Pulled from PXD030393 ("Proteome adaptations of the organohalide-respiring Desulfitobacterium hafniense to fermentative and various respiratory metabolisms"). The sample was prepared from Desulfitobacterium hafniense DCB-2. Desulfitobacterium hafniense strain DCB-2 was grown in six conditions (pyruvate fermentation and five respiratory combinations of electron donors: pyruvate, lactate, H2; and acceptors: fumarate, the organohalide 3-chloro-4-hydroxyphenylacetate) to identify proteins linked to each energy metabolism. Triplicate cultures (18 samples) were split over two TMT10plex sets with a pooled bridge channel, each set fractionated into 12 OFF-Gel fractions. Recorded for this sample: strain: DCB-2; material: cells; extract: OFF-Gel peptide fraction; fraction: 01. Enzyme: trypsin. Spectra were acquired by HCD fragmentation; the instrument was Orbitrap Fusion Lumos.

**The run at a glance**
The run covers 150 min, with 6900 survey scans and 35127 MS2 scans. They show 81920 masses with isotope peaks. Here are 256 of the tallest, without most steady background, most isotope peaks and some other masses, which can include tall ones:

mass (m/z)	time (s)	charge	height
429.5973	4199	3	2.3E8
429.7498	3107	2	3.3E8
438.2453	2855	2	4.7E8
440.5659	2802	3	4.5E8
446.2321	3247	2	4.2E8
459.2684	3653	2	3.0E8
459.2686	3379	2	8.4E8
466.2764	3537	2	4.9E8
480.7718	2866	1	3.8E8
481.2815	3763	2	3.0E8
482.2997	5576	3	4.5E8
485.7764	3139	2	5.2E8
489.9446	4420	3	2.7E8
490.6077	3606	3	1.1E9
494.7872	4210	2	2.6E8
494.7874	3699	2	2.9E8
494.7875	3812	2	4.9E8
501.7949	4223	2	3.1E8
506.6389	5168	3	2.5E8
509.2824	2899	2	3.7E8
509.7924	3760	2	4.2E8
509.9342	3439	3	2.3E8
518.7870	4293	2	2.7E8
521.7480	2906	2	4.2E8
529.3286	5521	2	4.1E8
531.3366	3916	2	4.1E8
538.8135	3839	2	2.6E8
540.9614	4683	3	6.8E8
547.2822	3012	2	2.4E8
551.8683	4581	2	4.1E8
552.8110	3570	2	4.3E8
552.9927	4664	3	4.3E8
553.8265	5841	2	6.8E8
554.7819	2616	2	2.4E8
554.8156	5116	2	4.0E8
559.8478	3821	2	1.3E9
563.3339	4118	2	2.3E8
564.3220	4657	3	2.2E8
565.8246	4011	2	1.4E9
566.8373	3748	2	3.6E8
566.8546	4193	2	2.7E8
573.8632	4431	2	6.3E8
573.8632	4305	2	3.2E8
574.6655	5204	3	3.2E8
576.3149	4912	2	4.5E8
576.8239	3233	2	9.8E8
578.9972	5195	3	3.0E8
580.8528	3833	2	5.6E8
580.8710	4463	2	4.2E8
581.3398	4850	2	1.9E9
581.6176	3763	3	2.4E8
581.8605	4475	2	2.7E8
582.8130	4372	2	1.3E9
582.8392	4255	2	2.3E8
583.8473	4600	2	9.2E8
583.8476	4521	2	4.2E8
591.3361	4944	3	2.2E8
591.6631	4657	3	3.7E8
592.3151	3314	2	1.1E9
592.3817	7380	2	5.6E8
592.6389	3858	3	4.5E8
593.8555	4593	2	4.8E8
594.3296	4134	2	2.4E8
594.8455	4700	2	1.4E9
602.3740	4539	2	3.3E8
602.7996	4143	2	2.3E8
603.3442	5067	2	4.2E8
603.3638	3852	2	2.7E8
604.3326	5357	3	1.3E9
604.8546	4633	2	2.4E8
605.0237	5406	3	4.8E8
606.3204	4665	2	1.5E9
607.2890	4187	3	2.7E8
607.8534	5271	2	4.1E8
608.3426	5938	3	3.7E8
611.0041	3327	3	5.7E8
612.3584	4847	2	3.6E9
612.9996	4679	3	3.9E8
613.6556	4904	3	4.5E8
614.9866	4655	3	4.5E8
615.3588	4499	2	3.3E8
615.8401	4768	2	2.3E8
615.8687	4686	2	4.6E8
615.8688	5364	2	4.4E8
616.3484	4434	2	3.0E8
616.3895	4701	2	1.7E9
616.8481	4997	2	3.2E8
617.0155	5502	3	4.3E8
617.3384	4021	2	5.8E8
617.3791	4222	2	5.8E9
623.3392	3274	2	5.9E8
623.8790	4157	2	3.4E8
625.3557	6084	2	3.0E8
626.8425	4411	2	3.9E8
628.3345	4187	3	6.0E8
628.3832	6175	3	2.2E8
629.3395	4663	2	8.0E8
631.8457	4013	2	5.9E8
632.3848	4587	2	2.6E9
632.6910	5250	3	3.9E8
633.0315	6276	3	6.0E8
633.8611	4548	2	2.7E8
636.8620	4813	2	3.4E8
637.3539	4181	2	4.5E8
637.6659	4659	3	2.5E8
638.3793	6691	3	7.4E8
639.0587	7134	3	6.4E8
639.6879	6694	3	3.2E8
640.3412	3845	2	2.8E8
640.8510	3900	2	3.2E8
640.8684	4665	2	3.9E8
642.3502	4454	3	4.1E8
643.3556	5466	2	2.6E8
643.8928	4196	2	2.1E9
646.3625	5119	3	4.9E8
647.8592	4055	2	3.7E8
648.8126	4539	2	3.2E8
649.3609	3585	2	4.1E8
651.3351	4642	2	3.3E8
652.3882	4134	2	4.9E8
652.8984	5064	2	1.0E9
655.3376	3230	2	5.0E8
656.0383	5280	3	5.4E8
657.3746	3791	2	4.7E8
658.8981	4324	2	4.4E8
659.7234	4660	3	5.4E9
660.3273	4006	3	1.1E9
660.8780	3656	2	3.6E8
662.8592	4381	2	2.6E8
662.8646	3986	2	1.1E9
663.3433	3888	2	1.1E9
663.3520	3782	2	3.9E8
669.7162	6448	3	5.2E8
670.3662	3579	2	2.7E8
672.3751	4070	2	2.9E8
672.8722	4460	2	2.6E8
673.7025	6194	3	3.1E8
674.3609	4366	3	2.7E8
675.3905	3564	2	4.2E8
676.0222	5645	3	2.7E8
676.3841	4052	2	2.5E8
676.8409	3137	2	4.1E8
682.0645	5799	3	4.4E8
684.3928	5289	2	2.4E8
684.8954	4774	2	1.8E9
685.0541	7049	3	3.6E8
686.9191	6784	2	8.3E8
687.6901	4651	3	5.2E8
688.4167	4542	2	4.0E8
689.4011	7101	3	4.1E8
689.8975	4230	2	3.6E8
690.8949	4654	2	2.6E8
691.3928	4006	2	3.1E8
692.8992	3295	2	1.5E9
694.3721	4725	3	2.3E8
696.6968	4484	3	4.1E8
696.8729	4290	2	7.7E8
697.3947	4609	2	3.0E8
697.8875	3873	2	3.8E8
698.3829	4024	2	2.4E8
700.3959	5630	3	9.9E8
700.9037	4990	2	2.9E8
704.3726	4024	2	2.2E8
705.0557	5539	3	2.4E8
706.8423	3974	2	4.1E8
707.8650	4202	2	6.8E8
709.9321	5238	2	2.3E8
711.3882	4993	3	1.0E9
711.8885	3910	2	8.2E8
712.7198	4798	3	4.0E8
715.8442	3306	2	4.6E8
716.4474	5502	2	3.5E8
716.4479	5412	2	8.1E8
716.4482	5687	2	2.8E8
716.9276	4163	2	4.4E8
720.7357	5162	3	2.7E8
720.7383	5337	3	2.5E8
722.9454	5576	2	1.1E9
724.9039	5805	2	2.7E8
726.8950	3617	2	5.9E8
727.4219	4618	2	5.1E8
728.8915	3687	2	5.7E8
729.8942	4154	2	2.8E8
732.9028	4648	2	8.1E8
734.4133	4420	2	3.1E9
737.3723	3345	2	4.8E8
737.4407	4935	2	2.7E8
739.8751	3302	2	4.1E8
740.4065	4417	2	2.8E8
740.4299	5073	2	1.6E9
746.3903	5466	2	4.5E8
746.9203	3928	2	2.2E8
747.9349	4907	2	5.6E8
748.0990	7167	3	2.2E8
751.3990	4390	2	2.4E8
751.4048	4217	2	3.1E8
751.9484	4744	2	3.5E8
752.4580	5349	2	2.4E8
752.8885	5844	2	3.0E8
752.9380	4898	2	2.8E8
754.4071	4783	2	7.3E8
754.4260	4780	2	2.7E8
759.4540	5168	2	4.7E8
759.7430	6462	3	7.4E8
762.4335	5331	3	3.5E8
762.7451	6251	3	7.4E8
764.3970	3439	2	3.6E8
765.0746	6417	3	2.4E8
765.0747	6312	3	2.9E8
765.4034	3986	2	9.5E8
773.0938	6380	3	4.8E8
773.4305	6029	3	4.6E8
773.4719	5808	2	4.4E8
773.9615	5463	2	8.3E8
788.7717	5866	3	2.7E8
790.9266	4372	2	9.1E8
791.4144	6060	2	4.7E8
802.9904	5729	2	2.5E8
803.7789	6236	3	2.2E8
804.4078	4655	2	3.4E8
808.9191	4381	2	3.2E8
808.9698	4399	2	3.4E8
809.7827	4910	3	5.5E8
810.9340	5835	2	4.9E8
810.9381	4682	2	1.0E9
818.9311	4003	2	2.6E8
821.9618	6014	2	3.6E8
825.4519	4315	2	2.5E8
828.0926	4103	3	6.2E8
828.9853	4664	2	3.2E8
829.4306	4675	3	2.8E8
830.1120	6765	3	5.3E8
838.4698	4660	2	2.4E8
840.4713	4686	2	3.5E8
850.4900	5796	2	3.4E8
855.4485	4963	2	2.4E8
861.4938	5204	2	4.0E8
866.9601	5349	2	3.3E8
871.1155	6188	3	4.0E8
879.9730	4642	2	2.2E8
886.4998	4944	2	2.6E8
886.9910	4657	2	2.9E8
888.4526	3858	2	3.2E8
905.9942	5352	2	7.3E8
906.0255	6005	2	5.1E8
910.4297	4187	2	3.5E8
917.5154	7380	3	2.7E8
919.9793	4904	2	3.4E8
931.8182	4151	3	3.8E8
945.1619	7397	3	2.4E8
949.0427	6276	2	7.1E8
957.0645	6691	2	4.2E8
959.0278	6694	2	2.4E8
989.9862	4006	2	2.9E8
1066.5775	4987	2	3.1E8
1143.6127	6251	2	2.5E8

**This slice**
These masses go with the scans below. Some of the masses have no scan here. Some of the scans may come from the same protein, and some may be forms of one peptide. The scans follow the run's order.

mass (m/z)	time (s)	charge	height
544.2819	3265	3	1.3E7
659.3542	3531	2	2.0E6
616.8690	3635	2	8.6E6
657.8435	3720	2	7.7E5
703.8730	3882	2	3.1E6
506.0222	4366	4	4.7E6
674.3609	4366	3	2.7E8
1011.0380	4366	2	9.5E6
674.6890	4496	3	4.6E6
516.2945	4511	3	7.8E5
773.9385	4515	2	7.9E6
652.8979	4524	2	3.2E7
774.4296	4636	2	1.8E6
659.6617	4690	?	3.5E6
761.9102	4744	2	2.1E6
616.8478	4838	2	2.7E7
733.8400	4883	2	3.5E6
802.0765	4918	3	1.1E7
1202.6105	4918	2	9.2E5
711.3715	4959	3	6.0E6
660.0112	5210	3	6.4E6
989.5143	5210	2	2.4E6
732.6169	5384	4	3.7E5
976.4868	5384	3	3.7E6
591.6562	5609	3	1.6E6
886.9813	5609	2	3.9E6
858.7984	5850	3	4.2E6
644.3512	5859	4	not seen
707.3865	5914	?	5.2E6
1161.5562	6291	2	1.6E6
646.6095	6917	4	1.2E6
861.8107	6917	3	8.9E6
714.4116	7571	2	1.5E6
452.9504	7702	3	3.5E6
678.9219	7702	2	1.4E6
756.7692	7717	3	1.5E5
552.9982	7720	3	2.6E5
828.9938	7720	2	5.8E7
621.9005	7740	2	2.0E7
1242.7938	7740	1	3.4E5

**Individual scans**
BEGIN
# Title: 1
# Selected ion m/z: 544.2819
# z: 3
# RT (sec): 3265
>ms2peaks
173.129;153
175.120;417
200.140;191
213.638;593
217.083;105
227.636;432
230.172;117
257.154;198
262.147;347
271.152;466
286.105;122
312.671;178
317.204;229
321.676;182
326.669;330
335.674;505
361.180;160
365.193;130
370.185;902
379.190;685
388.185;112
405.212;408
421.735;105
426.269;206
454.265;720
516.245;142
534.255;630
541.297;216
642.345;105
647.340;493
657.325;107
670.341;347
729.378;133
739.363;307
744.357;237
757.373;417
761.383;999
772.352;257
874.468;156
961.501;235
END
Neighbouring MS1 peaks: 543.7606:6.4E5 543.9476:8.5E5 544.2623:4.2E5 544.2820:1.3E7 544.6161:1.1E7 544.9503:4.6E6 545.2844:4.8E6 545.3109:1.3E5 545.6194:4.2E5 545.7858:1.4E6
Peptide call: [+229.1629]-SHSESINIETER
Match probability: 0.99
Protein: Aspartate-semialdehyde dehydrogenase (asd, B8FQZ0)
Peak annotations:
175.120 y1
217.083 int SE
227.636 b2^2
230.172 cleaved tag
262.147 b3-18^2
271.152 b3^2
317.204 b1
326.669 b4-18^2
335.674 b4^2
370.185 b5-18^2
379.190 b5^2
388.185 y3-17
405.212 y3
426.269 a2
454.265 b2
516.245 y4-18
534.255 y4
541.297 b3
642.345 a4
647.340 y5
670.341 b4
729.378 a5
739.363 b5-18
744.357 y6-17
757.373 b5
761.383 y6
874.468 y7
961.501 y8

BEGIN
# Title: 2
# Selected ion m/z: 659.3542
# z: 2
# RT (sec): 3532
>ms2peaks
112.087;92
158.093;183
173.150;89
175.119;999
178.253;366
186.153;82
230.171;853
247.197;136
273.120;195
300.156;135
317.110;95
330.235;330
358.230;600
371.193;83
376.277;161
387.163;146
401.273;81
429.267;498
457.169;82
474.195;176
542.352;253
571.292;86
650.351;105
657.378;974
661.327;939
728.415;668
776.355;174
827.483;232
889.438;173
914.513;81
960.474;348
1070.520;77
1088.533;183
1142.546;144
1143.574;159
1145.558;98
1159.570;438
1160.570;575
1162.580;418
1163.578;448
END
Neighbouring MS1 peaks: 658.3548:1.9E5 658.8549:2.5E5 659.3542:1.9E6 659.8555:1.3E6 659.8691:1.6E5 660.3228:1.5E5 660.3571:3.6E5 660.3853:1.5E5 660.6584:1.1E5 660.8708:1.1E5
Peptide call: [+229.1629]-QAIDAVSNDR
Match probability: 0.99
Protein: Periplasmic binding protein (Dhaf_3249, B8G1L5)
Peak annotations:
112.087 Imm-R-17
158.093 y1-17
175.119 y1
230.171 cleaved tag
273.120 y2-17
300.156 int AID
317.110 int SND
330.235 a1
358.230 b1
371.193 int AIDA
387.163 y3-17
401.273 a2
429.267 b2
474.195 y4-17
542.352 b3
650.351 precursor-18^2
657.378 b4
661.327 y6
728.415 b5
776.355 y7
827.483 b6
889.438 y8
914.513 b7
960.474 y9

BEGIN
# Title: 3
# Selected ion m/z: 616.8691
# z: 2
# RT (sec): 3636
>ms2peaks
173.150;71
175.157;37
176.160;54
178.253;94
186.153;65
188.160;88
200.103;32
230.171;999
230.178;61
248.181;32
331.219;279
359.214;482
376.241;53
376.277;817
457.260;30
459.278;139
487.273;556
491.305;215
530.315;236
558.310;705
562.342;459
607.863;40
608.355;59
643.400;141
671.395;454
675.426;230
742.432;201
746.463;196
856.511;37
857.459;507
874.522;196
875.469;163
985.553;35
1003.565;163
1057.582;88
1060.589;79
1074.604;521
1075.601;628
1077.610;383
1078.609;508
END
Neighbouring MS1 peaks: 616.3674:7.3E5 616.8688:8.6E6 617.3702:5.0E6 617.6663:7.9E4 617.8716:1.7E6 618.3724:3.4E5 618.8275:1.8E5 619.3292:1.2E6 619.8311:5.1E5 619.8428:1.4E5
Peptide call: [+229.1629]-EQAIADK[+229.1629]
Match probability: 0.99
Protein: Periplasmic binding protein (Dhaf_3249, B8G1L5)
Peak annotations:
200.103 int QA
230.171 cleaved tag
331.219 a1
359.214 b1
376.277 y1
459.278 a2
487.273 b2
491.305 y2
530.315 a3
558.310 b3
562.342 y3
607.863 precursor-18^2
608.355 precursor-17^2
643.400 a4
671.395 b4
675.426 y4
742.432 b5
746.463 y5
856.511 y6-18
857.459 b6
874.522 y6

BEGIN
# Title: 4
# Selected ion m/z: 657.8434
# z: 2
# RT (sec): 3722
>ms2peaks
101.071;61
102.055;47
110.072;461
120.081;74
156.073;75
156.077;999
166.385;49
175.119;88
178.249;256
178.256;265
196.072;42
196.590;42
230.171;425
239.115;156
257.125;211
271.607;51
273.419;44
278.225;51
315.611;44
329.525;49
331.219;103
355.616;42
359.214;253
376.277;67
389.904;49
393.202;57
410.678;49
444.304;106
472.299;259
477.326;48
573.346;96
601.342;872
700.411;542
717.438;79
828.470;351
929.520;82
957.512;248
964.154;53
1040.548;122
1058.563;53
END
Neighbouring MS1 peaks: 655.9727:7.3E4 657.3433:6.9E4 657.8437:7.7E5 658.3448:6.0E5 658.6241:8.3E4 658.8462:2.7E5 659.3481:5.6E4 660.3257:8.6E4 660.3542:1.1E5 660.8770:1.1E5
Peptide call: [+229.1629]-EIEVQETTH
Match probability: 0.99
Protein: Aspartate-semialdehyde dehydrogenase (asd, B8FQZ0)
Peak annotations:
101.071 Imm-Q
102.055 Imm-E
110.072 Imm-H
156.077 y1
230.171 cleaved tag
239.115 y2-18
257.125 y2
331.219 a1
359.214 b1
444.304 a2
472.299 b2
573.346 a3
601.342 b3
700.411 b4
828.470 b5
929.520 a6
957.512 b6
1040.548 b7-18
1058.563 b7

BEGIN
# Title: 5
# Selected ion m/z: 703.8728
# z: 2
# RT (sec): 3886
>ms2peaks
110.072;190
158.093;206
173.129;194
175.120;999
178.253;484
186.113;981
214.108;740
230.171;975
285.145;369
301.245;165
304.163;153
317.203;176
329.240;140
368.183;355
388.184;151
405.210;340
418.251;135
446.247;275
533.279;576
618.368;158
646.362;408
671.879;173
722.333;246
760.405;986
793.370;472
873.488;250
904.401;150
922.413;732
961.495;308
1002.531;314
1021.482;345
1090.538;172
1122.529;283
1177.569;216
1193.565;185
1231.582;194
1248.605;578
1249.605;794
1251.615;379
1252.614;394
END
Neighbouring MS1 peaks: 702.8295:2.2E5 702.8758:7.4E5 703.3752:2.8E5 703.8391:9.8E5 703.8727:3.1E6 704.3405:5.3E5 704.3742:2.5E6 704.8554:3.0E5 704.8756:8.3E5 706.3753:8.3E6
Relative to scan 1, this peptide measures about 224.09 Da lighter. Recurring here: scan 1's b1, y1, y3 and y8. Moved by the same mass: that scan's b4 to 446.247 (b2 here), b5 to 533.279 (b3 here).
Peptide call: [+229.1629]-SESINIETER
Match probability: 0.99
Protein: Aspartate-semialdehyde dehydrogenase (asd, B8FQZ0)
Peak annotations:
158.093 y1-17
175.120 y1
230.171 cleaved tag
304.163 y2
317.203 b1
388.184 y3-17
405.210 y3
418.251 a2
446.247 b2
533.279 b3
618.368 a4
646.362 b4
760.405 b5
873.488 b6
961.495 y8
1002.531 b7
1090.538 y9

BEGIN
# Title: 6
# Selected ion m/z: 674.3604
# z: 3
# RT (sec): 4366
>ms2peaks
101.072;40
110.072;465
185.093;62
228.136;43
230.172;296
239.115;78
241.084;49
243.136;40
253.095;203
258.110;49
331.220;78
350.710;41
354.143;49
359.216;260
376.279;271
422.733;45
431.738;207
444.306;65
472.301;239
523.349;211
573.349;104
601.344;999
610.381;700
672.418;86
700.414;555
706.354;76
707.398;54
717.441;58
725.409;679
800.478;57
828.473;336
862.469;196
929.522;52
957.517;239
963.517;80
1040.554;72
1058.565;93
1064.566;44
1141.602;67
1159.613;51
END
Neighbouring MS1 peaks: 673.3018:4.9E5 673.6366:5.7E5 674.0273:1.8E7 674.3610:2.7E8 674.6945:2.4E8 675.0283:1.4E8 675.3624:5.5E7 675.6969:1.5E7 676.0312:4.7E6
Against scan 4, this peptide measures about 706.39 Da heavier. Recurring here: scan 4's b1, b2, b3, b4, b5, b6 and b7. Moved by the same mass: scan 4's y1 to 862.469 (y5 here), y2 to 963.517 (y6 here).
Peptide call: [+229.1629]-EIEVQETTHDSFK[+229.1629]
Match probability: 0.99
Protein: Aspartate-semialdehyde dehydrogenase (asd, B8FQZ0)
Peak annotations:
101.072 Imm-Q
110.072 Imm-H
228.136 int VQ
230.172 cleaved tag
239.115 int TH
243.136 int IE
253.095 int HD
258.110 int QE
331.220 a1
354.143 int THD
359.216 b1
376.279 y1
422.733 y5-18^2
431.738 y5^2
444.306 a2
472.301 b2
523.349 y2
573.349 a3
601.344 b3
610.381 y3
672.418 a4
700.414 b4
706.354 b10^2
707.398 y4-18
725.409 y4
800.478 a5
828.473 b5
862.469 y5
929.522 a6
957.517 b6
963.517 y6
1040.554 b7-18
1058.565 b7
1064.566 y7
1141.602 b8-18
1159.613 b8

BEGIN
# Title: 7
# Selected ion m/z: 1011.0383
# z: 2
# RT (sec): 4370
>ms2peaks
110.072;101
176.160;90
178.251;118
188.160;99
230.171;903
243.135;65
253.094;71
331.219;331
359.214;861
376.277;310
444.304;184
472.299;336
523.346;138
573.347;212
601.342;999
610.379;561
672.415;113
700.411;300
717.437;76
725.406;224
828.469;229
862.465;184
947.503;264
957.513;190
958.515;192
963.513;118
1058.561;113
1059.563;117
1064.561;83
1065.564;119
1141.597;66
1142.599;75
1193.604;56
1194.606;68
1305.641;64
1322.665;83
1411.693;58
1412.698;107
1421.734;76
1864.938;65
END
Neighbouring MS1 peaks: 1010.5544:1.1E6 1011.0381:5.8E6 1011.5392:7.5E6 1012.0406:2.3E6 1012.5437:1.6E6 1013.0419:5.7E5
Same neutral mass as scan 6, at another charge and at about the same time. Shared peaks include scan 6's b7, y1, y2, y3, y4, y5, y6 and y7.
Peptide call: [+229.1629]-EIEVQETTHDSFK[+229.1629]
Match probability: 0.99
Protein: Aspartate-semialdehyde dehydrogenase (asd, B8FQZ0)
Peak annotations:
110.072 Imm-H
230.171 cleaved tag
243.135 int IE
253.094 int HD
331.219 a1
359.214 b1
376.277 y1
444.304 a2
472.299 b2
523.346 y2
573.347 a3
601.342 b3
610.379 y3
672.415 a4
700.411 b4
725.406 y4
828.469 b5
862.465 y5
957.513 b6
958.515 b6 iso1
963.513 y6
1058.561 b7
1059.563 b7 iso1
1064.561 y7
1141.597 b8-18
1142.599 b8-18 iso1
1193.604 y8
1194.606 y8 iso1
1411.693 b10

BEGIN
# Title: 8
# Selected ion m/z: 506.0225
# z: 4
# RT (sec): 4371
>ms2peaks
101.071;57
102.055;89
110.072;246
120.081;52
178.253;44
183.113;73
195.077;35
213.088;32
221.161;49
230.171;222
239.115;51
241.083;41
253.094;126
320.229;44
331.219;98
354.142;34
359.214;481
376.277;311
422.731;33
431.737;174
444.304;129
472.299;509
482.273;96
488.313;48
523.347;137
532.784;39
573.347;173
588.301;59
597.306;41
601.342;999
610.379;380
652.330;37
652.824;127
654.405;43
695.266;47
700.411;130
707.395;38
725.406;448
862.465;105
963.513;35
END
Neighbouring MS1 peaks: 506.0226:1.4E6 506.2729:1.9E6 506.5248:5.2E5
Same neutral mass as scan 7, at another charge and at about the same time. Recurring here: scan 7's b3, b4, y1, y2, y3, y4, y5 and y6.
Peptide call: [+229.1629]-EIEVQETTHDSFK[+229.1629]
Match probability: 0.99
Protein: Aspartate-semialdehyde dehydrogenase (asd, B8FQZ0)
Peak annotations:
101.071 Imm-Q
102.055 Imm-E
110.072 Imm-H
120.081 Imm-F
230.171 cleaved tag
239.115 int TH
253.094 int HD
331.219 a1
354.142 int THD
359.214 b1
376.277 y1
422.731 y5-18^2
431.737 y5^2
444.304 a2
472.299 b2
523.347 y2
532.784 y7^2
573.347 a3
588.301 y8-18^2
597.306 y8^2
601.342 b3
610.379 y3
652.330 y9-18^2
652.824 y9-17^2
700.411 b4
707.395 y4-18
725.406 y4
862.465 y5
963.513 y6

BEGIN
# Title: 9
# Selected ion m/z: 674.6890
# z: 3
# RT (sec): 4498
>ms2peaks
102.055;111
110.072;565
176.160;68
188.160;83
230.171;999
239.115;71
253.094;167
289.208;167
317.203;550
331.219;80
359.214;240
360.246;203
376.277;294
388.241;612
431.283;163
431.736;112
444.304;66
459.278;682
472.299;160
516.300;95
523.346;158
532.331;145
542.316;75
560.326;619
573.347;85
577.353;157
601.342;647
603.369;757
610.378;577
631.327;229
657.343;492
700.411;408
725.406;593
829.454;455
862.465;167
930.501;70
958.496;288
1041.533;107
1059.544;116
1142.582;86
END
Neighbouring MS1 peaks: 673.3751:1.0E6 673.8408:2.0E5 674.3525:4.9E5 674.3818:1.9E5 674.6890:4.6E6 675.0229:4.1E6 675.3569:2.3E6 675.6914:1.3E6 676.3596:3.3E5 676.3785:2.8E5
Against scan 7, this peptide measures about 0.98 Da heavier. Shared peaks include scan 7's b2, b3, b4, y1, y2, y3, y4 and y5. Moved by the same mass: that scan's b5 to 829.454, b6 to 958.496, b7 to 1059.544.
Peptide call: [+229.1629]-EIEVQ[+0.9840]ETTHDSFK[+229.1629]
Match probability: 0.99
Protein: Aspartate-semialdehyde dehydrogenase (asd, B8FQZ0)
Peak annotations:
102.055 Imm-E
110.072 Imm-H
230.171 cleaved tag
239.115 int TH
253.094 int HD
331.219 a1
359.214 b1
376.277 y1
431.736 y5^2
444.304 a2
472.299 b2
523.346 y2
573.347 a3
601.342 b3
610.378 y3
700.411 b4
725.406 y4
829.454 b5
862.465 y5
930.501 a6
958.496 b6
1041.533 b7-18
1059.544 b7
1142.582 b8-18

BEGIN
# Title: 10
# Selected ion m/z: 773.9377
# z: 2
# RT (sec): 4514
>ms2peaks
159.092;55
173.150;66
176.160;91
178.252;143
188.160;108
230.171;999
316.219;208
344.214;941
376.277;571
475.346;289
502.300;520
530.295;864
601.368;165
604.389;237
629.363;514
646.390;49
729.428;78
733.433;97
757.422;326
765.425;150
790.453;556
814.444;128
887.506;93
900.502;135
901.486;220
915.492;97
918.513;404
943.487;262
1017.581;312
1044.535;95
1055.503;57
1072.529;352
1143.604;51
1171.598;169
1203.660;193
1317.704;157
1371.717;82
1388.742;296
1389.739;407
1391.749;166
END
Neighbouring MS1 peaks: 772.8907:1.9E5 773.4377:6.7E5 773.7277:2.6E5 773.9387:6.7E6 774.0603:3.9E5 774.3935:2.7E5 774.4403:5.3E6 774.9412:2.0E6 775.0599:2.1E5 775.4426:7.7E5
Peptide call: [+229.1629]-NWVQGEEVK[+229.1629]
Match probability: 0.99
Protein: Aspartate-semialdehyde dehydrogenase (asd, B8FQZ0)
Peak annotations:
159.092 Imm-W
230.171 cleaved tag
316.219 a1
344.214 b1
376.277 y1
475.346 y2
502.300 a2
530.295 b2
601.368 a3
604.389 y3
629.363 b3
729.428 a4
733.433 y4
757.422 b4
765.425 precursor-17^2
790.453 y5
814.444 b5
900.502 y6-18
901.486 y6-17
915.492 a6
918.513 y6
943.487 b6
1017.581 y7
1044.535 a7
1055.503 b7-17
1072.529 b7
1143.604 a8
1171.598 b8
1203.660 y8

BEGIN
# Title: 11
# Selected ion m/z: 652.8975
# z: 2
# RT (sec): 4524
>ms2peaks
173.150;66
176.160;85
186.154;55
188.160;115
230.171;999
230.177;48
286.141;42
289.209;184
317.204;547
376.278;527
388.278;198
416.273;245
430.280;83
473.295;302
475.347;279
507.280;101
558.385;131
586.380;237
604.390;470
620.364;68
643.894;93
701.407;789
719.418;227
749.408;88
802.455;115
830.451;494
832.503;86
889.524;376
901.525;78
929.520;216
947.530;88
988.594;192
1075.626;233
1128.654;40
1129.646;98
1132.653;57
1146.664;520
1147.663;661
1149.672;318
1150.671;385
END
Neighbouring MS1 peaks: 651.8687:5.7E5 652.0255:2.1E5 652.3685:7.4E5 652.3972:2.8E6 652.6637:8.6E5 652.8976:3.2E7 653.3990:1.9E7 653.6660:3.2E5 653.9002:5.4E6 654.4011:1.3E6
Peptide call: [+229.1629]-SVGLDEVK[+229.1629]
Match probability: 0.99
Protein: Aspartate-semialdehyde dehydrogenase (asd, B8FQZ0)
Peak annotations:
230.171 cleaved tag
286.141 int GLD
289.209 a1
317.204 b1
376.278 y1
388.278 a2
416.273 b2
473.295 b3
475.347 y2
558.385 a4
586.380 b4
604.390 y3
643.894 precursor-18^2
701.407 b5
719.418 y4
802.455 a6
830.451 b6
832.503 y5
889.524 y6
901.525 a7
929.520 b7
988.594 y7

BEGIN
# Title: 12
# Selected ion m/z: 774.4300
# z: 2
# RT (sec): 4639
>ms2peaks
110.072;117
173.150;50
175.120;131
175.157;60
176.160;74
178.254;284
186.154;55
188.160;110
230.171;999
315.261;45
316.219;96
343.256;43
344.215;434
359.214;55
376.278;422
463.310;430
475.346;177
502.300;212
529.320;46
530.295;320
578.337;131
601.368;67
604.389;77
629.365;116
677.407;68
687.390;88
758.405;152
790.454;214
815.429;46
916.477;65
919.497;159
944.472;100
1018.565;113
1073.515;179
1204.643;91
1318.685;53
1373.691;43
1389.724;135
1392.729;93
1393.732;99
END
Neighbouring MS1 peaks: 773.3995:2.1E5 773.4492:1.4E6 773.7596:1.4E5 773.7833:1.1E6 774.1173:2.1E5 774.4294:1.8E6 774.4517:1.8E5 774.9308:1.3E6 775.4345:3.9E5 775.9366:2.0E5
Against scan 10, the neutral mass is about 0.98 Da heavier. The peaks in common include that scan's b1, b2, b3, y1, y2, y3 and y5. Moved by the same mass: that scan's b4 to 758.405, b5 to 815.429, b6 to 944.472, b7 to 1073.515, y6 to 919.497.
Peptide call: [+229.1629]-NWVQ[+0.9840]GEEVK[+229.1629]
Match probability: 0.99
Protein: Aspartate-semialdehyde dehydrogenase (asd, B8FQZ0)
Peak annotations:
230.171 cleaved tag
316.219 a1
344.215 b1
376.278 y1
475.346 y2
502.300 a2
530.295 b2
601.368 a3
604.389 y3
629.365 b3
758.405 b4
790.454 y5
815.429 b5
916.477 a6
919.497 y6
944.472 b6
1018.565 y7
1073.515 b7
1204.643 y8

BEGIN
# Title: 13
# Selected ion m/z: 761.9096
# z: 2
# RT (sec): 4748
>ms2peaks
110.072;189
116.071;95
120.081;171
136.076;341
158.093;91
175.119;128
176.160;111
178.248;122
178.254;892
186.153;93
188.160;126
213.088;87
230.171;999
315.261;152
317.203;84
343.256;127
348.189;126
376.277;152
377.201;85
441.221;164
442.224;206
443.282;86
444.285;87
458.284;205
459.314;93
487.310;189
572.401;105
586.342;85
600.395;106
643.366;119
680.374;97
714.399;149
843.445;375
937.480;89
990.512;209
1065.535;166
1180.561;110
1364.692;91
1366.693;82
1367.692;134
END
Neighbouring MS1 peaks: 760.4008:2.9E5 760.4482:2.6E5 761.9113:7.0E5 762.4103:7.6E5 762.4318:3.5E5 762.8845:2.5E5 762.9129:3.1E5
Peptide call: [+229.1629]-IDQGAQ[+0.9840]FIGTSR
Match probability: 0.99
Protein: Polymer-forming cytoskeletal protein (Dhaf_4436, B8FVN9)
Peak annotations:
120.081 Imm-F
158.093 y1-17
175.119 y1
230.171 cleaved tag
315.261 a1
343.256 b1
458.284 b2
586.342 b3
643.366 b4
680.374 y6
714.399 b5
843.445 b6
937.480 y9
990.512 b7
1065.535 y10
1180.561 y11

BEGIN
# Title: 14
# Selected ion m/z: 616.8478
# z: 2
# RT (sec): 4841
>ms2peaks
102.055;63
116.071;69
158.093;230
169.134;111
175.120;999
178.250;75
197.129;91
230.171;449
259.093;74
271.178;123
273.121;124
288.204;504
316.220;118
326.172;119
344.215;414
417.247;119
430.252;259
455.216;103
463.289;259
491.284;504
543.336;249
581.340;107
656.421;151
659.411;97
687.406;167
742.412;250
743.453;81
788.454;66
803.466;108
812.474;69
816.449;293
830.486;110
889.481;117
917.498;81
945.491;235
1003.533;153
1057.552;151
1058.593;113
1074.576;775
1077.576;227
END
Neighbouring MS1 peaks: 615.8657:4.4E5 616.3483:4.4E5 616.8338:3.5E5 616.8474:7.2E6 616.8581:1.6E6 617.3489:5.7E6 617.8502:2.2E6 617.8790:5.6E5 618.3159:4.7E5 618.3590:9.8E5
Peptide call: [+229.1629]-NFPVEELR
Match probability: 0.99
Protein: Aspartate-semialdehyde dehydrogenase (asd, B8FQZ0)
Peak annotations:
102.055 Imm-E
158.093 y1-17
169.134 int PV-28
175.120 y1
197.129 int PV
230.171 cleaved tag
259.093 int EE
271.178 y2-17
288.204 y2
316.220 a1
326.172 int PVE
344.215 b1
417.247 y3
455.216 int PVEE
463.289 a2
491.284 b2
659.411 a4
687.406 b4
742.412 y6
788.454 a5
816.449 b5
889.481 y7
917.498 a6
945.491 b6

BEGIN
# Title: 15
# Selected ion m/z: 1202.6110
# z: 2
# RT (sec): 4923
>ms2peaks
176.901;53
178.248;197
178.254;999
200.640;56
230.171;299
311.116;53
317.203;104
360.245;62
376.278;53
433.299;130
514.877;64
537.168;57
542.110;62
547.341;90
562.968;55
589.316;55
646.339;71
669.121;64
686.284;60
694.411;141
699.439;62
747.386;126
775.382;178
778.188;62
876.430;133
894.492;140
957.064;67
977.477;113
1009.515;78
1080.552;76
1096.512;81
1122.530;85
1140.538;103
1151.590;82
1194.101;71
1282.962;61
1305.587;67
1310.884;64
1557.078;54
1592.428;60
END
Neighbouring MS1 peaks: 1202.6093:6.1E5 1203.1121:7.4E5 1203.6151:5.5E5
Peptide call: [+229.1629]-SANSGETTYIAADAEFNGK[+229.1629]
Match probability: 0.99
Protein: Polymer-forming cytoskeletal protein (Dhaf_4436, B8FVN9)
Peak annotations:
230.171 cleaved tag
317.203 b1
360.245 a2
376.278 y1
433.299 y2
547.341 y3
589.316 b4
646.339 b5
694.411 y4
747.386 a6
775.382 b6
876.430 b7
894.492 y6
977.477 b8
1009.515 y7
1080.552 y8
1122.530 b9-18
1140.538 b9
1151.590 y9
1194.101 precursor-17^2

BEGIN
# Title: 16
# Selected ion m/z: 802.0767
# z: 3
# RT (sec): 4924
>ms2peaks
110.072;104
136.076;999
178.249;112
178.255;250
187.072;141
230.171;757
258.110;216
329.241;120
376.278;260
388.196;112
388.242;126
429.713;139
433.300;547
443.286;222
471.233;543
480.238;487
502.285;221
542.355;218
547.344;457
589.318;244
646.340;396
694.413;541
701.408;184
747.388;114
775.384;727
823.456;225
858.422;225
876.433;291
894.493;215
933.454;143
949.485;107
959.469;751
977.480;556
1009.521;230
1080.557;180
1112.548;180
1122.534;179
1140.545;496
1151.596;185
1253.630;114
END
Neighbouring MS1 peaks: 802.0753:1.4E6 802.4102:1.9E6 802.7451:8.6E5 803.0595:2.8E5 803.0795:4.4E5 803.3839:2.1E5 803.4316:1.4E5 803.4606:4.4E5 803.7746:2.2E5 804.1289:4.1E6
The same neutral mass as scan 15, at another charge and at about the same time. The peaks in common include that scan's y1, y2, y3, y4, y6, y7, y8 and y9.
Peptide call: [+229.1629]-SANSGETTYIAADAEFNGK[+229.1629]
Match probability: 0.99
Protein: Polymer-forming cytoskeletal protein (Dhaf_4436, B8FVN9)
Peak annotations:
136.076 Imm-Y
187.072 int GE
230.171 cleaved tag
258.110 int AAD
376.278 y1
388.242 b2
433.300 y2
502.285 b3
547.344 y3
589.318 b4
646.340 b5
694.413 y4
747.388 a6
775.384 b6
823.456 y5
858.422 b7-18
876.433 b7
894.493 y6
949.485 a8
959.469 b8-18
977.480 b8
1009.521 y7
1080.557 y8
1112.548 a9
1122.534 b9-18
1140.545 b9
1151.596 y9
1253.630 b10

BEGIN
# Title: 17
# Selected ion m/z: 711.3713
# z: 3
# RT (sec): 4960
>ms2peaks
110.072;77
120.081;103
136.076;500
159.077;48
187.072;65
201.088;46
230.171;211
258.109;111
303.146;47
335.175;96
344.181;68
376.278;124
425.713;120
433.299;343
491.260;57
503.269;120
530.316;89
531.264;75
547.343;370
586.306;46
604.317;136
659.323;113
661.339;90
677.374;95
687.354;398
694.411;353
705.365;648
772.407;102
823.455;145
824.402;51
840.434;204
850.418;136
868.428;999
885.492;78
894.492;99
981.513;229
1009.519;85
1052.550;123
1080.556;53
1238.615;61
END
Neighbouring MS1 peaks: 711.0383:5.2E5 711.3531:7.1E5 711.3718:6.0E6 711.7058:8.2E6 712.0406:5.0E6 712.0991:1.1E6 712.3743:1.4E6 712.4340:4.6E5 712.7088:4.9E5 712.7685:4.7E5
Relative to scan 15, the neutral mass is about 272.12 Da lighter. Recurring here: that scan's y1, y2, y3, y4, y6, y7 and y8. Moved by the same mass: scan 15's b6 to 503.269 (b3 here), b7 to 604.317 (b4 here), b8 to 705.365 (b5 here), b9 to 868.428 (b6 here).
Peptide call: [+229.1629]-SGETTYIAADAEFNGK[+229.1629]
Match probability: 0.99
Protein: Polymer-forming cytoskeletal protein (Dhaf_4436, B8FVN9)
Peak annotations:
120.081 Imm-F
136.076 Imm-Y
159.077 int GE-28
187.072 int GE
201.088 int AE
230.171 cleaved tag
258.109 int AAD
376.278 y1
433.299 y2
503.269 b3
530.316 y3-17
547.343 y3
586.306 b4-18
604.317 b4
677.374 a5
687.354 b5-18
694.411 y4
705.365 b5
823.455 y5
840.434 a6
850.418 b6-18
868.428 b6
894.492 y6
981.513 b7
1009.519 y7
1052.550 b8
1080.556 y8
1238.615 b10

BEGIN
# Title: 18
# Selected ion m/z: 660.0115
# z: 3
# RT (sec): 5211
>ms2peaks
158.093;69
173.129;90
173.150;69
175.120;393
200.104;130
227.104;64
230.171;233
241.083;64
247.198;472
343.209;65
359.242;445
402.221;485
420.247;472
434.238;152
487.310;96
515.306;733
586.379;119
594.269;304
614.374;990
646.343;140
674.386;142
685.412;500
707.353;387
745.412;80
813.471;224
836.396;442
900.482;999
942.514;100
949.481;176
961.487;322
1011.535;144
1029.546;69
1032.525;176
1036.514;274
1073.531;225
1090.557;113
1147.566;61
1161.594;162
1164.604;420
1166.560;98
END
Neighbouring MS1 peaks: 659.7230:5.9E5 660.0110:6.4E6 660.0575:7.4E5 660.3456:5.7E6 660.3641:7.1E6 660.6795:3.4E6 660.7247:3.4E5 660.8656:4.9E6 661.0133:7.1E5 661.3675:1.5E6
Peptide call: [+229.1629]-GDIVAQESLELC[+57.0215]STAR
Match probability: 0.99
Protein: Polymer-forming cytoskeletal protein (Dhaf_4436, B8FVN9)
Peak annotations:
158.093 y1-17
175.120 y1
200.104 int AQ
230.171 cleaved tag
402.221 b2
434.238 y4
487.310 a3
515.306 b3
586.379 a4
594.269 y5
614.374 b4
685.412 b5
707.353 y6
813.471 b6
836.396 y7
942.514 b7
949.481 y8
1011.535 b8-18
1029.546 b8
1036.514 y9

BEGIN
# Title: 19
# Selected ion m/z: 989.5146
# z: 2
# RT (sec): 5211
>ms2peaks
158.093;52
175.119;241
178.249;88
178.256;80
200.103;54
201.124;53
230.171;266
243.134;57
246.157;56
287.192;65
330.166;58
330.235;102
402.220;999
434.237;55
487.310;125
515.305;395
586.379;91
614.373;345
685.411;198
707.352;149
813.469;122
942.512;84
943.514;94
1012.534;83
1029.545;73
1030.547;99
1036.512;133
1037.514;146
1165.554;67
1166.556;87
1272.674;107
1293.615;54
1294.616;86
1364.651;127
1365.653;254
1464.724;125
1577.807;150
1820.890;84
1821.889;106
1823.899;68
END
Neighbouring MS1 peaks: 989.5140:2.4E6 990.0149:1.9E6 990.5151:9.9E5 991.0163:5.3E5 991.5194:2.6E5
Same neutral mass as scan 18, at another charge and at about the same time. Shared peaks include that scan's b5, b6, b7, b8, y1, y4, y6 and y9.
Peptide call: [+229.1629]-GDIVAQESLELC[+57.0215]STAR
Match probability: 0.99
Protein: Polymer-forming cytoskeletal protein (Dhaf_4436, B8FVN9)
Peak annotations:
158.093 y1-17
175.119 y1
200.103 int AQ
201.124 int SL
230.171 cleaved tag
243.134 int LE
246.157 y2
287.192 b1
330.166 int ESL
402.220 b2
434.237 y4
487.310 a3
515.305 b3
586.379 a4
614.373 b4
685.411 b5
707.352 y6
813.469 b6
942.512 b7
943.514 b7 iso1
1029.545 b8
1036.512 y9
1037.514 y9 iso1
1165.554 y10
1166.556 y10 iso1
1293.615 y11
1364.651 y12

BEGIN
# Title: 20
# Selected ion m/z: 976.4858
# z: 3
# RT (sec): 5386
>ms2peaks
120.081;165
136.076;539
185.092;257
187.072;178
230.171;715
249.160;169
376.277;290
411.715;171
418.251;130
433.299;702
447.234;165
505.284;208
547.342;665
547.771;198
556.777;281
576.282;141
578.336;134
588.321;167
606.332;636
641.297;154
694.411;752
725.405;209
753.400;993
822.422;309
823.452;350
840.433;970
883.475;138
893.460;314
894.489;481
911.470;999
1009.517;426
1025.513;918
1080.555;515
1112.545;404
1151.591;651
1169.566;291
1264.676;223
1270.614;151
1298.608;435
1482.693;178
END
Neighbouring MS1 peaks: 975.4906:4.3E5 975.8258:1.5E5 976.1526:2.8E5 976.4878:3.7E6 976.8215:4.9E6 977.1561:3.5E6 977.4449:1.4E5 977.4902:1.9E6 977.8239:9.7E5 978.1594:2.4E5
Relative to scan 16, the neutral mass is about 523.23 Da heavier. Shared peaks include that scan's y2, y3, y4, y5, y6, y7, y8 and y9. Shifted by that mass: scan 16's b2 to 911.470 (b7 here), b3 to 1025.513 (b8 here), b4 to 1112.545 (b9 here), b5 to 1169.566 (b10 here), b6 to 1298.608 (b11 here).
Peptide call: [+229.1629]-TSSTFSANSGETTYIAADAEFNGK[+229.1629]
Match probability: 0.99
Protein: Polymer-forming cytoskeletal protein (Dhaf_4436, B8FVN9)
Peak annotations:
120.081 Imm-F
136.076 Imm-Y
187.072 int GE
230.171 cleaved tag
376.277 y1
418.251 b2
433.299 y2
505.284 b3
547.342 y3
578.336 a4
588.321 b4-18
606.332 b4
694.411 y4
725.405 a5
753.400 b5
822.422 b6-18
823.452 y5
840.433 b6
883.475 a7
893.460 b7-18
894.489 y6
911.470 b7
1009.517 y7
1025.513 b8
1080.555 y8
1112.545 b9
1151.591 y9
1169.566 b10
1264.676 y10
1270.614 a11
1298.608 b11
1482.693 b13-18

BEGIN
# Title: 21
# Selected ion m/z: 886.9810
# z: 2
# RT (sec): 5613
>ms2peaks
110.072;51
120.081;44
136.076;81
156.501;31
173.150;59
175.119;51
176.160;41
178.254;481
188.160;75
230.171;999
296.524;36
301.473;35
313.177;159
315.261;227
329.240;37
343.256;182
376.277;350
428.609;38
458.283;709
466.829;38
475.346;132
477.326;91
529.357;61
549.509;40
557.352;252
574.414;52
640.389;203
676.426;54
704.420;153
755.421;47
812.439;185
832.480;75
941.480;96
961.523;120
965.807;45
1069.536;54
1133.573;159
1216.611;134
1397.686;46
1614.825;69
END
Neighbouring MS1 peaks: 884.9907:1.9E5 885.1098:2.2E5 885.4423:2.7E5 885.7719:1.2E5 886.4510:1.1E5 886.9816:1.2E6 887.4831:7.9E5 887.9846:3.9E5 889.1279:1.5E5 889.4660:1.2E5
Peptide call: [+229.1629]-IDVFQEGDYTK[+229.1629]
Match probability: 0.99
Protein: Aspartate-semialdehyde dehydrogenase (asd, B8FQZ0)
Peak annotations:
120.081 Imm-F
136.076 Imm-Y
230.171 cleaved tag
315.261 a1
343.256 b1
376.277 y1
458.283 b2
477.326 y2
529.357 a3
557.352 b3
640.389 y3
676.426 a4
704.420 b4
755.421 y4
812.439 y5
832.480 b5
941.480 y6
961.523 b6
1069.536 y7
1133.573 b8
1216.611 y8
1397.686 b10

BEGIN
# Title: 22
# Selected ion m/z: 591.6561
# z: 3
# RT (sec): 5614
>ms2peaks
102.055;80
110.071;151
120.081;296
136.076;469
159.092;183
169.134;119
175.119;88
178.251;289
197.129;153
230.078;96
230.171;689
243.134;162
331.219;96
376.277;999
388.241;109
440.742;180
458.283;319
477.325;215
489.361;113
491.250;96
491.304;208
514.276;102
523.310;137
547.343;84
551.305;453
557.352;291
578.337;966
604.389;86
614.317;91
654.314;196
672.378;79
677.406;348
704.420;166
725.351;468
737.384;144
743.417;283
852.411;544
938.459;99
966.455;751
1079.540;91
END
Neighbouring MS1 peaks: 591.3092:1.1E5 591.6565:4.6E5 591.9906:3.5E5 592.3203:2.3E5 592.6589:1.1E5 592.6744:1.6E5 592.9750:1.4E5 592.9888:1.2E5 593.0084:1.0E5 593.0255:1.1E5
The same neutral mass as scan 21, in a different charge state and at about the same time. The peaks in common include scan 21's b2, b3, b4, y1 and y2.
Peptide call: [+229.1629]-IDVFQEGDYTK[+229.1629]
Match probability: 0.99
Protein: Aspartate-semialdehyde dehydrogenase (asd, B8FQZ0)
Peak annotations:
102.055 Imm-E
120.081 Imm-F
136.076 Imm-Y
230.171 cleaved tag
376.277 y1
458.283 b2
477.325 y2
557.352 b3
704.420 b4

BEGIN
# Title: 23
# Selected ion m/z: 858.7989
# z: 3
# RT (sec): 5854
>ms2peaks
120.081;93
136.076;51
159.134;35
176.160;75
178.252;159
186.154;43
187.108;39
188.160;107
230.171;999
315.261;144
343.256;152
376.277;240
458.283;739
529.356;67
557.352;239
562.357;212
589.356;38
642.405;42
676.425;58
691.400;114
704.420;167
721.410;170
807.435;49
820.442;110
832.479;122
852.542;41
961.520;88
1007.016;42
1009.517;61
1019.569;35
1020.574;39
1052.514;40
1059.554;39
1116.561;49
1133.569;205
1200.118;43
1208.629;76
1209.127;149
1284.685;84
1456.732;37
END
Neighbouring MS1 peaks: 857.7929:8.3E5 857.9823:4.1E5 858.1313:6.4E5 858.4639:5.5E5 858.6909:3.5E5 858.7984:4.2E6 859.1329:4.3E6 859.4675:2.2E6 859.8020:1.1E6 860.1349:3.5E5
Compared with scan 21, the neutral mass is about 801.43 Da heavier. The peaks in common include that scan's b1, b2, b3, b4, b5, b6, b8 and y1.
Peptide call: [+229.1629]-IDVFQEGDYTK[+229.1629]EEWK[+229.1629]
Match probability: 0.99
Protein: Aspartate-semialdehyde dehydrogenase (asd, B8FQZ0)
Peak annotations:
120.081 Imm-F
136.076 Imm-Y
230.171 cleaved tag
315.261 a1
343.256 b1
376.277 y1
458.283 b2
529.356 a3
557.352 b3
562.357 y2
589.356 y5^2
676.425 a4
691.400 y3
704.420 b4
721.410 y7^2
807.435 y9^2
820.442 y4
832.479 b5
961.520 b6
1007.016 b13^2
1009.517 y12^2
1116.561 y14^2
1133.569 b8

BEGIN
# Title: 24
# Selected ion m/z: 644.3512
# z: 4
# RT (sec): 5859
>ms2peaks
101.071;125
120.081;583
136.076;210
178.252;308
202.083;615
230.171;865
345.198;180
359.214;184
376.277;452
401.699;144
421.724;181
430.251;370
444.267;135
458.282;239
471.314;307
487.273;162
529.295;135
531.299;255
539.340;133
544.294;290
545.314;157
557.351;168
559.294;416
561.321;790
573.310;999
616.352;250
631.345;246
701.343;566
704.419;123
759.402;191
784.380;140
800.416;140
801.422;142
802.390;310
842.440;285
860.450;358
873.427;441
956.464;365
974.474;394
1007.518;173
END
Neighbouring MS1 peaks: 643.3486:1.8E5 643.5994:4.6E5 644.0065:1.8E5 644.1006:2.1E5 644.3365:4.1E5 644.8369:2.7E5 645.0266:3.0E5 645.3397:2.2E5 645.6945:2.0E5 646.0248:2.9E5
The same neutral mass as scan 23, in a different charge state and at about the same time. Shared peaks include scan 23's b2, b3, b4 and y1.
Peptide call: [+229.1629]-IDVFQEGDYTK[+229.1629]EEWK[+229.1629]
Match probability: 0.90
Protein: Aspartate-semialdehyde dehydrogenase (asd, B8FQZ0)
Peak annotations:
101.071 Imm-Q
120.081 Imm-F
136.076 Imm-Y
230.171 cleaved tag
376.277 y1
458.282 b2
539.340 b3-18
557.351 b3
704.419 b4

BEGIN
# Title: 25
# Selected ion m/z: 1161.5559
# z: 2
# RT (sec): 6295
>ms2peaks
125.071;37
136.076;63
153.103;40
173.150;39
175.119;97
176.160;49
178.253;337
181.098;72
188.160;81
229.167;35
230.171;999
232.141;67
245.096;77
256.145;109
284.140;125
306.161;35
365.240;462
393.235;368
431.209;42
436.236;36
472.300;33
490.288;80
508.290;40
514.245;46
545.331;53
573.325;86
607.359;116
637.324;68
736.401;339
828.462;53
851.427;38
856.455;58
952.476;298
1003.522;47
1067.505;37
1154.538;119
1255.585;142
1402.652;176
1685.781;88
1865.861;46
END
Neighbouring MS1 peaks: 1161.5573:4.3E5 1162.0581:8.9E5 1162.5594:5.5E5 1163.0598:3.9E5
Peptide call: [+229.1629]-YPM[+15.9949]PWFTSDTDEVYIGR
Match probability: 0.99
Protein: Aspartate-semialdehyde dehydrogenase (asd, B8FQZ0)
Peak annotations:
136.076 Imm-Y
175.119 y1
230.171 cleaved tag
232.141 y2
245.096 int PM[+15.9949]
256.145 int PW-28
284.140 int PW
365.240 a1
393.235 b1
431.209 int PWF
490.288 b2
508.290 y4
573.325 b3-64
607.359 y5
637.324 b3
736.401 y6
851.427 y7
856.455 b5-64
952.476 y8
1003.522 b6-64
1154.538 y10
1402.652 y12
1685.781 y14

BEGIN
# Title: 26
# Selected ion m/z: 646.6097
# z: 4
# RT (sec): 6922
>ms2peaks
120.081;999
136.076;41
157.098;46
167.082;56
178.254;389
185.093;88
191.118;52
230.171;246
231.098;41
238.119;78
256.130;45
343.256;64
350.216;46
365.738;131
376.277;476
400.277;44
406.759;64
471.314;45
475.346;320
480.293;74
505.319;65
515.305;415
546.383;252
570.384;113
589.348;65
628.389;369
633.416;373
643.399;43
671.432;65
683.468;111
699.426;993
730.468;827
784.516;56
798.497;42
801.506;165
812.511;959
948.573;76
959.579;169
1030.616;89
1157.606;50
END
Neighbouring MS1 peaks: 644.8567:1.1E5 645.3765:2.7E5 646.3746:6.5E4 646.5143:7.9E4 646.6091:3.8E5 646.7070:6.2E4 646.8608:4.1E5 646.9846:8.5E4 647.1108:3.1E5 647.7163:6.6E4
Peptide call: [+229.1629]-GIDIALFAGGSSSTEFAPSAVK[+229.1629]
Match probability: 0.99
Protein: Aspartate-semialdehyde dehydrogenase (asd, B8FQZ0)
Peak annotations:
120.081 Imm-F
157.098 int PS-28
167.082 int PS-18
185.093 int PS
230.171 cleaved tag
231.098 int TE
238.119 int APS-18
256.130 int APS
365.738 y5^2
376.277 y1
400.277 b2
475.346 y2
515.305 b3
546.383 y3
628.389 b4
633.416 y4
671.432 a5
699.426 b5
730.468 y5
784.516 a6
801.506 y6
812.511 b6
948.573 y7
959.579 b7
1030.616 b8

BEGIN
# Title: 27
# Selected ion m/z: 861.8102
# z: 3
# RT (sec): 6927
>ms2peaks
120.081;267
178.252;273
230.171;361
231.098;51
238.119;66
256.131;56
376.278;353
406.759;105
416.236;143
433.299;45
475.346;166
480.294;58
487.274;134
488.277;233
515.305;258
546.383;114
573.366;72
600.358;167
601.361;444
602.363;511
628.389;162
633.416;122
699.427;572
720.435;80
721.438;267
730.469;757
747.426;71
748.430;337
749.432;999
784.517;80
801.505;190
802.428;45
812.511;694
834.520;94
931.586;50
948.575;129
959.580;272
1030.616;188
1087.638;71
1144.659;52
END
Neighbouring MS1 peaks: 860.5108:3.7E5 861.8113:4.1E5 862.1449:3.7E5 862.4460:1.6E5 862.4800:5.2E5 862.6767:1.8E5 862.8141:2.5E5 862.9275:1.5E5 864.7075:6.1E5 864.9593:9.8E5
Same neutral mass as scan 26, at another charge and at about the same time. The peaks in common include that scan's b8, y1, y2, y3, y4, y5, y6 and y7.
Peptide call: [+229.1629]-GIDIALFAGGSSSTEFAPSAVK[+229.1629]
Match probability: 0.99
Protein: Aspartate-semialdehyde dehydrogenase (asd, B8FQZ0)
Peak annotations:
120.081 Imm-F
230.171 cleaved tag
231.098 int TE
238.119 int APS-18
256.131 int APS
376.278 y1
475.346 y2
515.305 b3
546.383 y3
628.389 b4
633.416 y4
699.427 b5
730.469 y5
784.517 a6
801.505 y6
812.511 b6
931.586 a7
948.575 y7
959.580 b7
1030.616 b8
1087.638 b9
1144.659 b10

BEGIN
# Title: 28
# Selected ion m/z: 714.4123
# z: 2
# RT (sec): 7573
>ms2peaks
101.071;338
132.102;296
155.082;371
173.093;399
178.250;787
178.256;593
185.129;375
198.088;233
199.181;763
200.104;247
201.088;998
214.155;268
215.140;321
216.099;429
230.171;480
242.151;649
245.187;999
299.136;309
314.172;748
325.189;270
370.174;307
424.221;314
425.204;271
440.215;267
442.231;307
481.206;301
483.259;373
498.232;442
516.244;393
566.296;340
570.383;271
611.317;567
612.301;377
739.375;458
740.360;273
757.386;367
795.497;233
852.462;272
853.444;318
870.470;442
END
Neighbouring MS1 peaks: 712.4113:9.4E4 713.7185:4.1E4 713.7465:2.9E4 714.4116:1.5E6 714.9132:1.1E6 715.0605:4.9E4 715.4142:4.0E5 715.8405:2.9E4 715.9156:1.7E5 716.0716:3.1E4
Peptide call: GAATNTIQIAELLL
Match probability: 0.90
Protein: Aspartate-semialdehyde dehydrogenase (asd, B8FQZ0)
Peak annotations:
101.071 a2
132.102 y1
200.104 b3
245.187 y2
314.172 int IAE
442.231 int QIAE
498.232 b6-18
516.244 b6
611.317 b7-18
612.301 b7-17
739.375 b8-18
740.360 b8-17
757.386 b8
852.462 b9-18
853.444 b9-17
870.470 b9

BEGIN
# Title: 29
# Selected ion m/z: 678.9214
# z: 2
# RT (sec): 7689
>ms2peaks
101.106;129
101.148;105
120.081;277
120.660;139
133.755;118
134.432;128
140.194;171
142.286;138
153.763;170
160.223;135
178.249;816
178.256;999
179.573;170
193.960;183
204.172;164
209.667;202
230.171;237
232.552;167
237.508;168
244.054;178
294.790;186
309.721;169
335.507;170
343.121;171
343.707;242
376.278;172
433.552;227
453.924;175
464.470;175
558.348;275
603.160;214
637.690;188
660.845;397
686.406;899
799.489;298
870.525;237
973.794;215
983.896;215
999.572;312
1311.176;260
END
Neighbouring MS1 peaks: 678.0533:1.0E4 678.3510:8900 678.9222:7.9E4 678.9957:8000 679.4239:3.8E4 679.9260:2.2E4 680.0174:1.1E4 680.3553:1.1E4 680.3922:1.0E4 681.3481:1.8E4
Peptide call: [+229.1629]-NTIQIAELLL
Match probability: 0.95
Protein: Aspartate-semialdehyde dehydrogenase (asd, B8FQZ0)
Peak annotations:
230.171 cleaved tag
558.348 b3
686.406 b4
799.489 b5
870.525 b6
999.572 b7

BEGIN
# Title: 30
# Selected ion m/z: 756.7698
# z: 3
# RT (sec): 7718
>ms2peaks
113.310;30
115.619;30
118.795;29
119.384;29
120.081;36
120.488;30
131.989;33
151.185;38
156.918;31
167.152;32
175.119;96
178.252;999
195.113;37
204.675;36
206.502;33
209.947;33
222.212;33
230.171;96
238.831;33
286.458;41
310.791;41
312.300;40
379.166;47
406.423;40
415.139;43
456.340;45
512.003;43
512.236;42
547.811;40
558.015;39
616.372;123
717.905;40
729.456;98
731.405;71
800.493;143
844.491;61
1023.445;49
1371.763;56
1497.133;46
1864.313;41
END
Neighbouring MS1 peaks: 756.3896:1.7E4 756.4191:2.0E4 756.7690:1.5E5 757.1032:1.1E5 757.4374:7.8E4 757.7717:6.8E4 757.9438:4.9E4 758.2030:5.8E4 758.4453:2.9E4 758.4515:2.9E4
Peptide call: [+229.1629]-IIC[+57.0215]LAPPSTEILSALGLDR
Match probability: 0.90
Protein: Periplasmic binding protein (Dhaf_3249, B8G1L5)
Peak annotations:
175.119 y1
230.171 cleaved tag
456.340 b2
512.236 int PPSTE
616.372 b3
729.456 b4
731.405 y7
800.493 b5
844.491 y8
1371.763 y13

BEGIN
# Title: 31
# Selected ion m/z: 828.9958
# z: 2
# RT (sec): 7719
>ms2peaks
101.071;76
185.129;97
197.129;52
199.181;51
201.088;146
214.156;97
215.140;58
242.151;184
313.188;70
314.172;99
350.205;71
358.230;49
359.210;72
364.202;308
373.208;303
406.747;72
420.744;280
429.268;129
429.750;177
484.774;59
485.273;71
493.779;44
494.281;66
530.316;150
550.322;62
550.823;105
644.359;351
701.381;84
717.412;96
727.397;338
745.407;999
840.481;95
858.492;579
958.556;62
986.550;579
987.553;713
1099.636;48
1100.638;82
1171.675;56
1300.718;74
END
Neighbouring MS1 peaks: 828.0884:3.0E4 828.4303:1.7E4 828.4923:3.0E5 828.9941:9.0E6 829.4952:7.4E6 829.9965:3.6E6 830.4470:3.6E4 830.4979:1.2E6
Compared with scan 28, the neutral mass is about 229.17 Da heavier. Moved by the same mass: scan 28's b3 to 429.268, b6 to 745.407, b8 to 986.550, b9 to 1099.636.
Peptide call: [+229.1629]-GAATNTIQIAELLL
Match probability: 0.99
Protein: Aspartate-semialdehyde dehydrogenase (asd, B8FQZ0)
Peak annotations:
101.071 Imm-Q
185.129 int IA
197.129 int TI-18
201.088 int AE
214.156 int IQ-28
215.140 int TI
242.151 int IQ
313.188 int QIA
314.172 int IAE
358.230 b2
429.268 b3
530.316 b4
644.359 b5
717.412 a6
727.397 b6-18
745.407 b6
840.481 b7-18
858.492 b7
958.556 a8
986.550 b8
987.553 b8 iso1
1099.636 b9

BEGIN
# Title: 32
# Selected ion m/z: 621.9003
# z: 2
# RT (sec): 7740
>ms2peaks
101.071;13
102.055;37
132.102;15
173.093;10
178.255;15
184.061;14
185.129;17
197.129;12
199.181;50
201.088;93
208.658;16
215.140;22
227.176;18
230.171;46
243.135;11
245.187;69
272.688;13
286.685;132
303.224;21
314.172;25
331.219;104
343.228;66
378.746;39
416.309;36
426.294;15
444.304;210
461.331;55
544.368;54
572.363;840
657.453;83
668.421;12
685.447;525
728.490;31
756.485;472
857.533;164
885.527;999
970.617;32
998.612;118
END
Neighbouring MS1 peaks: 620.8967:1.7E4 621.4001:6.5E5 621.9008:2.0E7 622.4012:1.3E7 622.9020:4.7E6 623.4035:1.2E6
Compared with scan 29, the neutral mass is about 114.04 Da lighter. Shifted by that mass: that scan's b3 to 444.304 (b2 here), b4 to 572.363 (b3 here), b5 to 685.447 (b4 here), b6 to 756.485 (b5 here), b7 to 885.527 (b6 here).
Peptide call: [+229.1629]-TIQIAELLL
Match probability: 0.99
Protein: Aspartate-semialdehyde dehydrogenase (asd, B8FQZ0)
Peak annotations:
101.071 Imm-Q
102.055 Imm-E
132.102 y1
173.093 int AE-28
185.129 int IA
201.088 int AE
215.140 int EL-28
227.176 y2-18
230.171 cleaved tag
243.135 int EL
245.187 y2
303.224 a1
314.172 int IAE
331.219 b1
416.309 a2
426.294 b2-18
444.304 b2
544.368 a3
572.363 b3
657.453 a4
668.421 b4-17
685.447 b4
728.490 a5
756.485 b5
857.533 a6
885.527 b6
970.617 a7
998.612 b7

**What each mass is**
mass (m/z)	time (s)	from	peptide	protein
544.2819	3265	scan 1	[+229.1629]-SHSESINIETER	asd
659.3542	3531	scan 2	[+229.1629]-QAIDAVSNDR	Periplasmic binding protein (B8G1L5)
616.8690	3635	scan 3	[+229.1629]-EQAIADK[+229.1629]	Periplasmic binding protein (B8G1L5)
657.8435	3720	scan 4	[+229.1629]-EIEVQETTH	asd
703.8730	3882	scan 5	[+229.1629]-SESINIETER	asd
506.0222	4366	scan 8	[+229.1629]-EIEVQETTHDSFK[+229.1629]	asd
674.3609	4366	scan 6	[+229.1629]-EIEVQETTHDSFK[+229.1629]	asd
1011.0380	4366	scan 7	[+229.1629]-EIEVQETTHDSFK[+229.1629]	asd
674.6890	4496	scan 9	[+229.1629]-EIEVQ[+0.9840]ETTHDSFK[+229.1629]	asd
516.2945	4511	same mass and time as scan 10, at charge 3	[+229.1629]-NWVQGEEVK[+229.1629]	asd
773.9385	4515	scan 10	[+229.1629]-NWVQGEEVK[+229.1629]	asd
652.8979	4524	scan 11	[+229.1629]-SVGLDEVK[+229.1629]	asd
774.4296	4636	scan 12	[+229.1629]-NWVQ[+0.9840]GEEVK[+229.1629]	asd
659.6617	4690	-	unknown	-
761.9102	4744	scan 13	[+229.1629]-IDQGAQ[+0.9840]FIGTSR	Polymer-forming cytoskeletal protein (B8FVN9)
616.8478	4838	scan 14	[+229.1629]-NFPVEELR	asd
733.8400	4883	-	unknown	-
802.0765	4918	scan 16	[+229.1629]-SANSGETTYIAADAEFNGK[+229.1629]	Polymer-forming cytoskeletal protein (B8FVN9)
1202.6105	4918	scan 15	[+229.1629]-SANSGETTYIAADAEFNGK[+229.1629]	Polymer-forming cytoskeletal protein (B8FVN9)
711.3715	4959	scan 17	[+229.1629]-SGETTYIAADAEFNGK[+229.1629]	Polymer-forming cytoskeletal protein (B8FVN9)
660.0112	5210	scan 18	[+229.1629]-GDIVAQESLELC[+57.0215]STAR	Polymer-forming cytoskeletal protein (B8FVN9)
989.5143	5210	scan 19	[+229.1629]-GDIVAQESLELC[+57.0215]STAR	Polymer-forming cytoskeletal protein (B8FVN9)
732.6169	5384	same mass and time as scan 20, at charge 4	[+229.1629]-TSSTFSANSGETTYIAADAEFNGK[+229.1629]	Polymer-forming cytoskeletal protein (B8FVN9)
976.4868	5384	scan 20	[+229.1629]-TSSTFSANSGETTYIAADAEFNGK[+229.1629]	Polymer-forming cytoskeletal protein (B8FVN9)
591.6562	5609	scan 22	[+229.1629]-IDVFQEGDYTK[+229.1629]	asd
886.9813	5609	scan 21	[+229.1629]-IDVFQEGDYTK[+229.1629]	asd
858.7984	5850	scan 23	[+229.1629]-IDVFQEGDYTK[+229.1629]EEWK[+229.1629]	asd
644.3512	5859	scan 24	[+229.1629]-IDVFQEGDYTK[+229.1629]EEWK[+229.1629]	asd
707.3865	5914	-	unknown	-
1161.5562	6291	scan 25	[+229.1629]-YPM[+15.9949]PWFTSDTDEVYIGR	asd
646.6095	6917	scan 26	[+229.1629]-GIDIALFAGGSSSTEFAPSAVK[+229.1629]	asd
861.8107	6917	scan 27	[+229.1629]-GIDIALFAGGSSSTEFAPSAVK[+229.1629]	asd
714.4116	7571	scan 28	GAATNTIQIAELLL	asd
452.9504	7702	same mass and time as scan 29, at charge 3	[+229.1629]-NTIQIAELLL	asd
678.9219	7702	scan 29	[+229.1629]-NTIQIAELLL	asd
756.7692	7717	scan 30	[+229.1629]-IIC[+57.0215]LAPPSTEILSALGLDR	Periplasmic binding protein (B8G1L5)
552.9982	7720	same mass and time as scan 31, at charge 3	[+229.1629]-GAATNTIQIAELLL	asd
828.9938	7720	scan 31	[+229.1629]-GAATNTIQIAELLL	asd
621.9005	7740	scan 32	[+229.1629]-TIQIAELLL	asd
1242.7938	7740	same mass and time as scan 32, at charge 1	[+229.1629]-TIQIAELLL	asd

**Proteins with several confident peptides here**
- Scans 1, 4, 5, 6, 7, 8, 9, 10, 11, 12, 14, 21, 22, 23, 24, 25, 26, 27, 28, 29, 31 and 32: 14 peptides of Aspartate-semialdehyde dehydrogenase (asd, B8FQZ0). These scans cover residues 25-32, 50-84, 172-180, 196-210, 238-257, 277-293 and 316-329 of its 329 residues.
- Scans 2, 3 and 30: 3 peptides of Periplasmic binding protein (Dhaf_3249, B8G1L5). These scans cover residues 70-88, 189-195 and 281-290 of its 322 residues.
- Scans 13, 15, 16, 17, 18, 19 and 20: 5 peptides of Polymer-forming cytoskeletal protein (Dhaf_4436, B8FVN9). These scans cover residues 11-34, 82-97 and 109-120 of its 187 residues.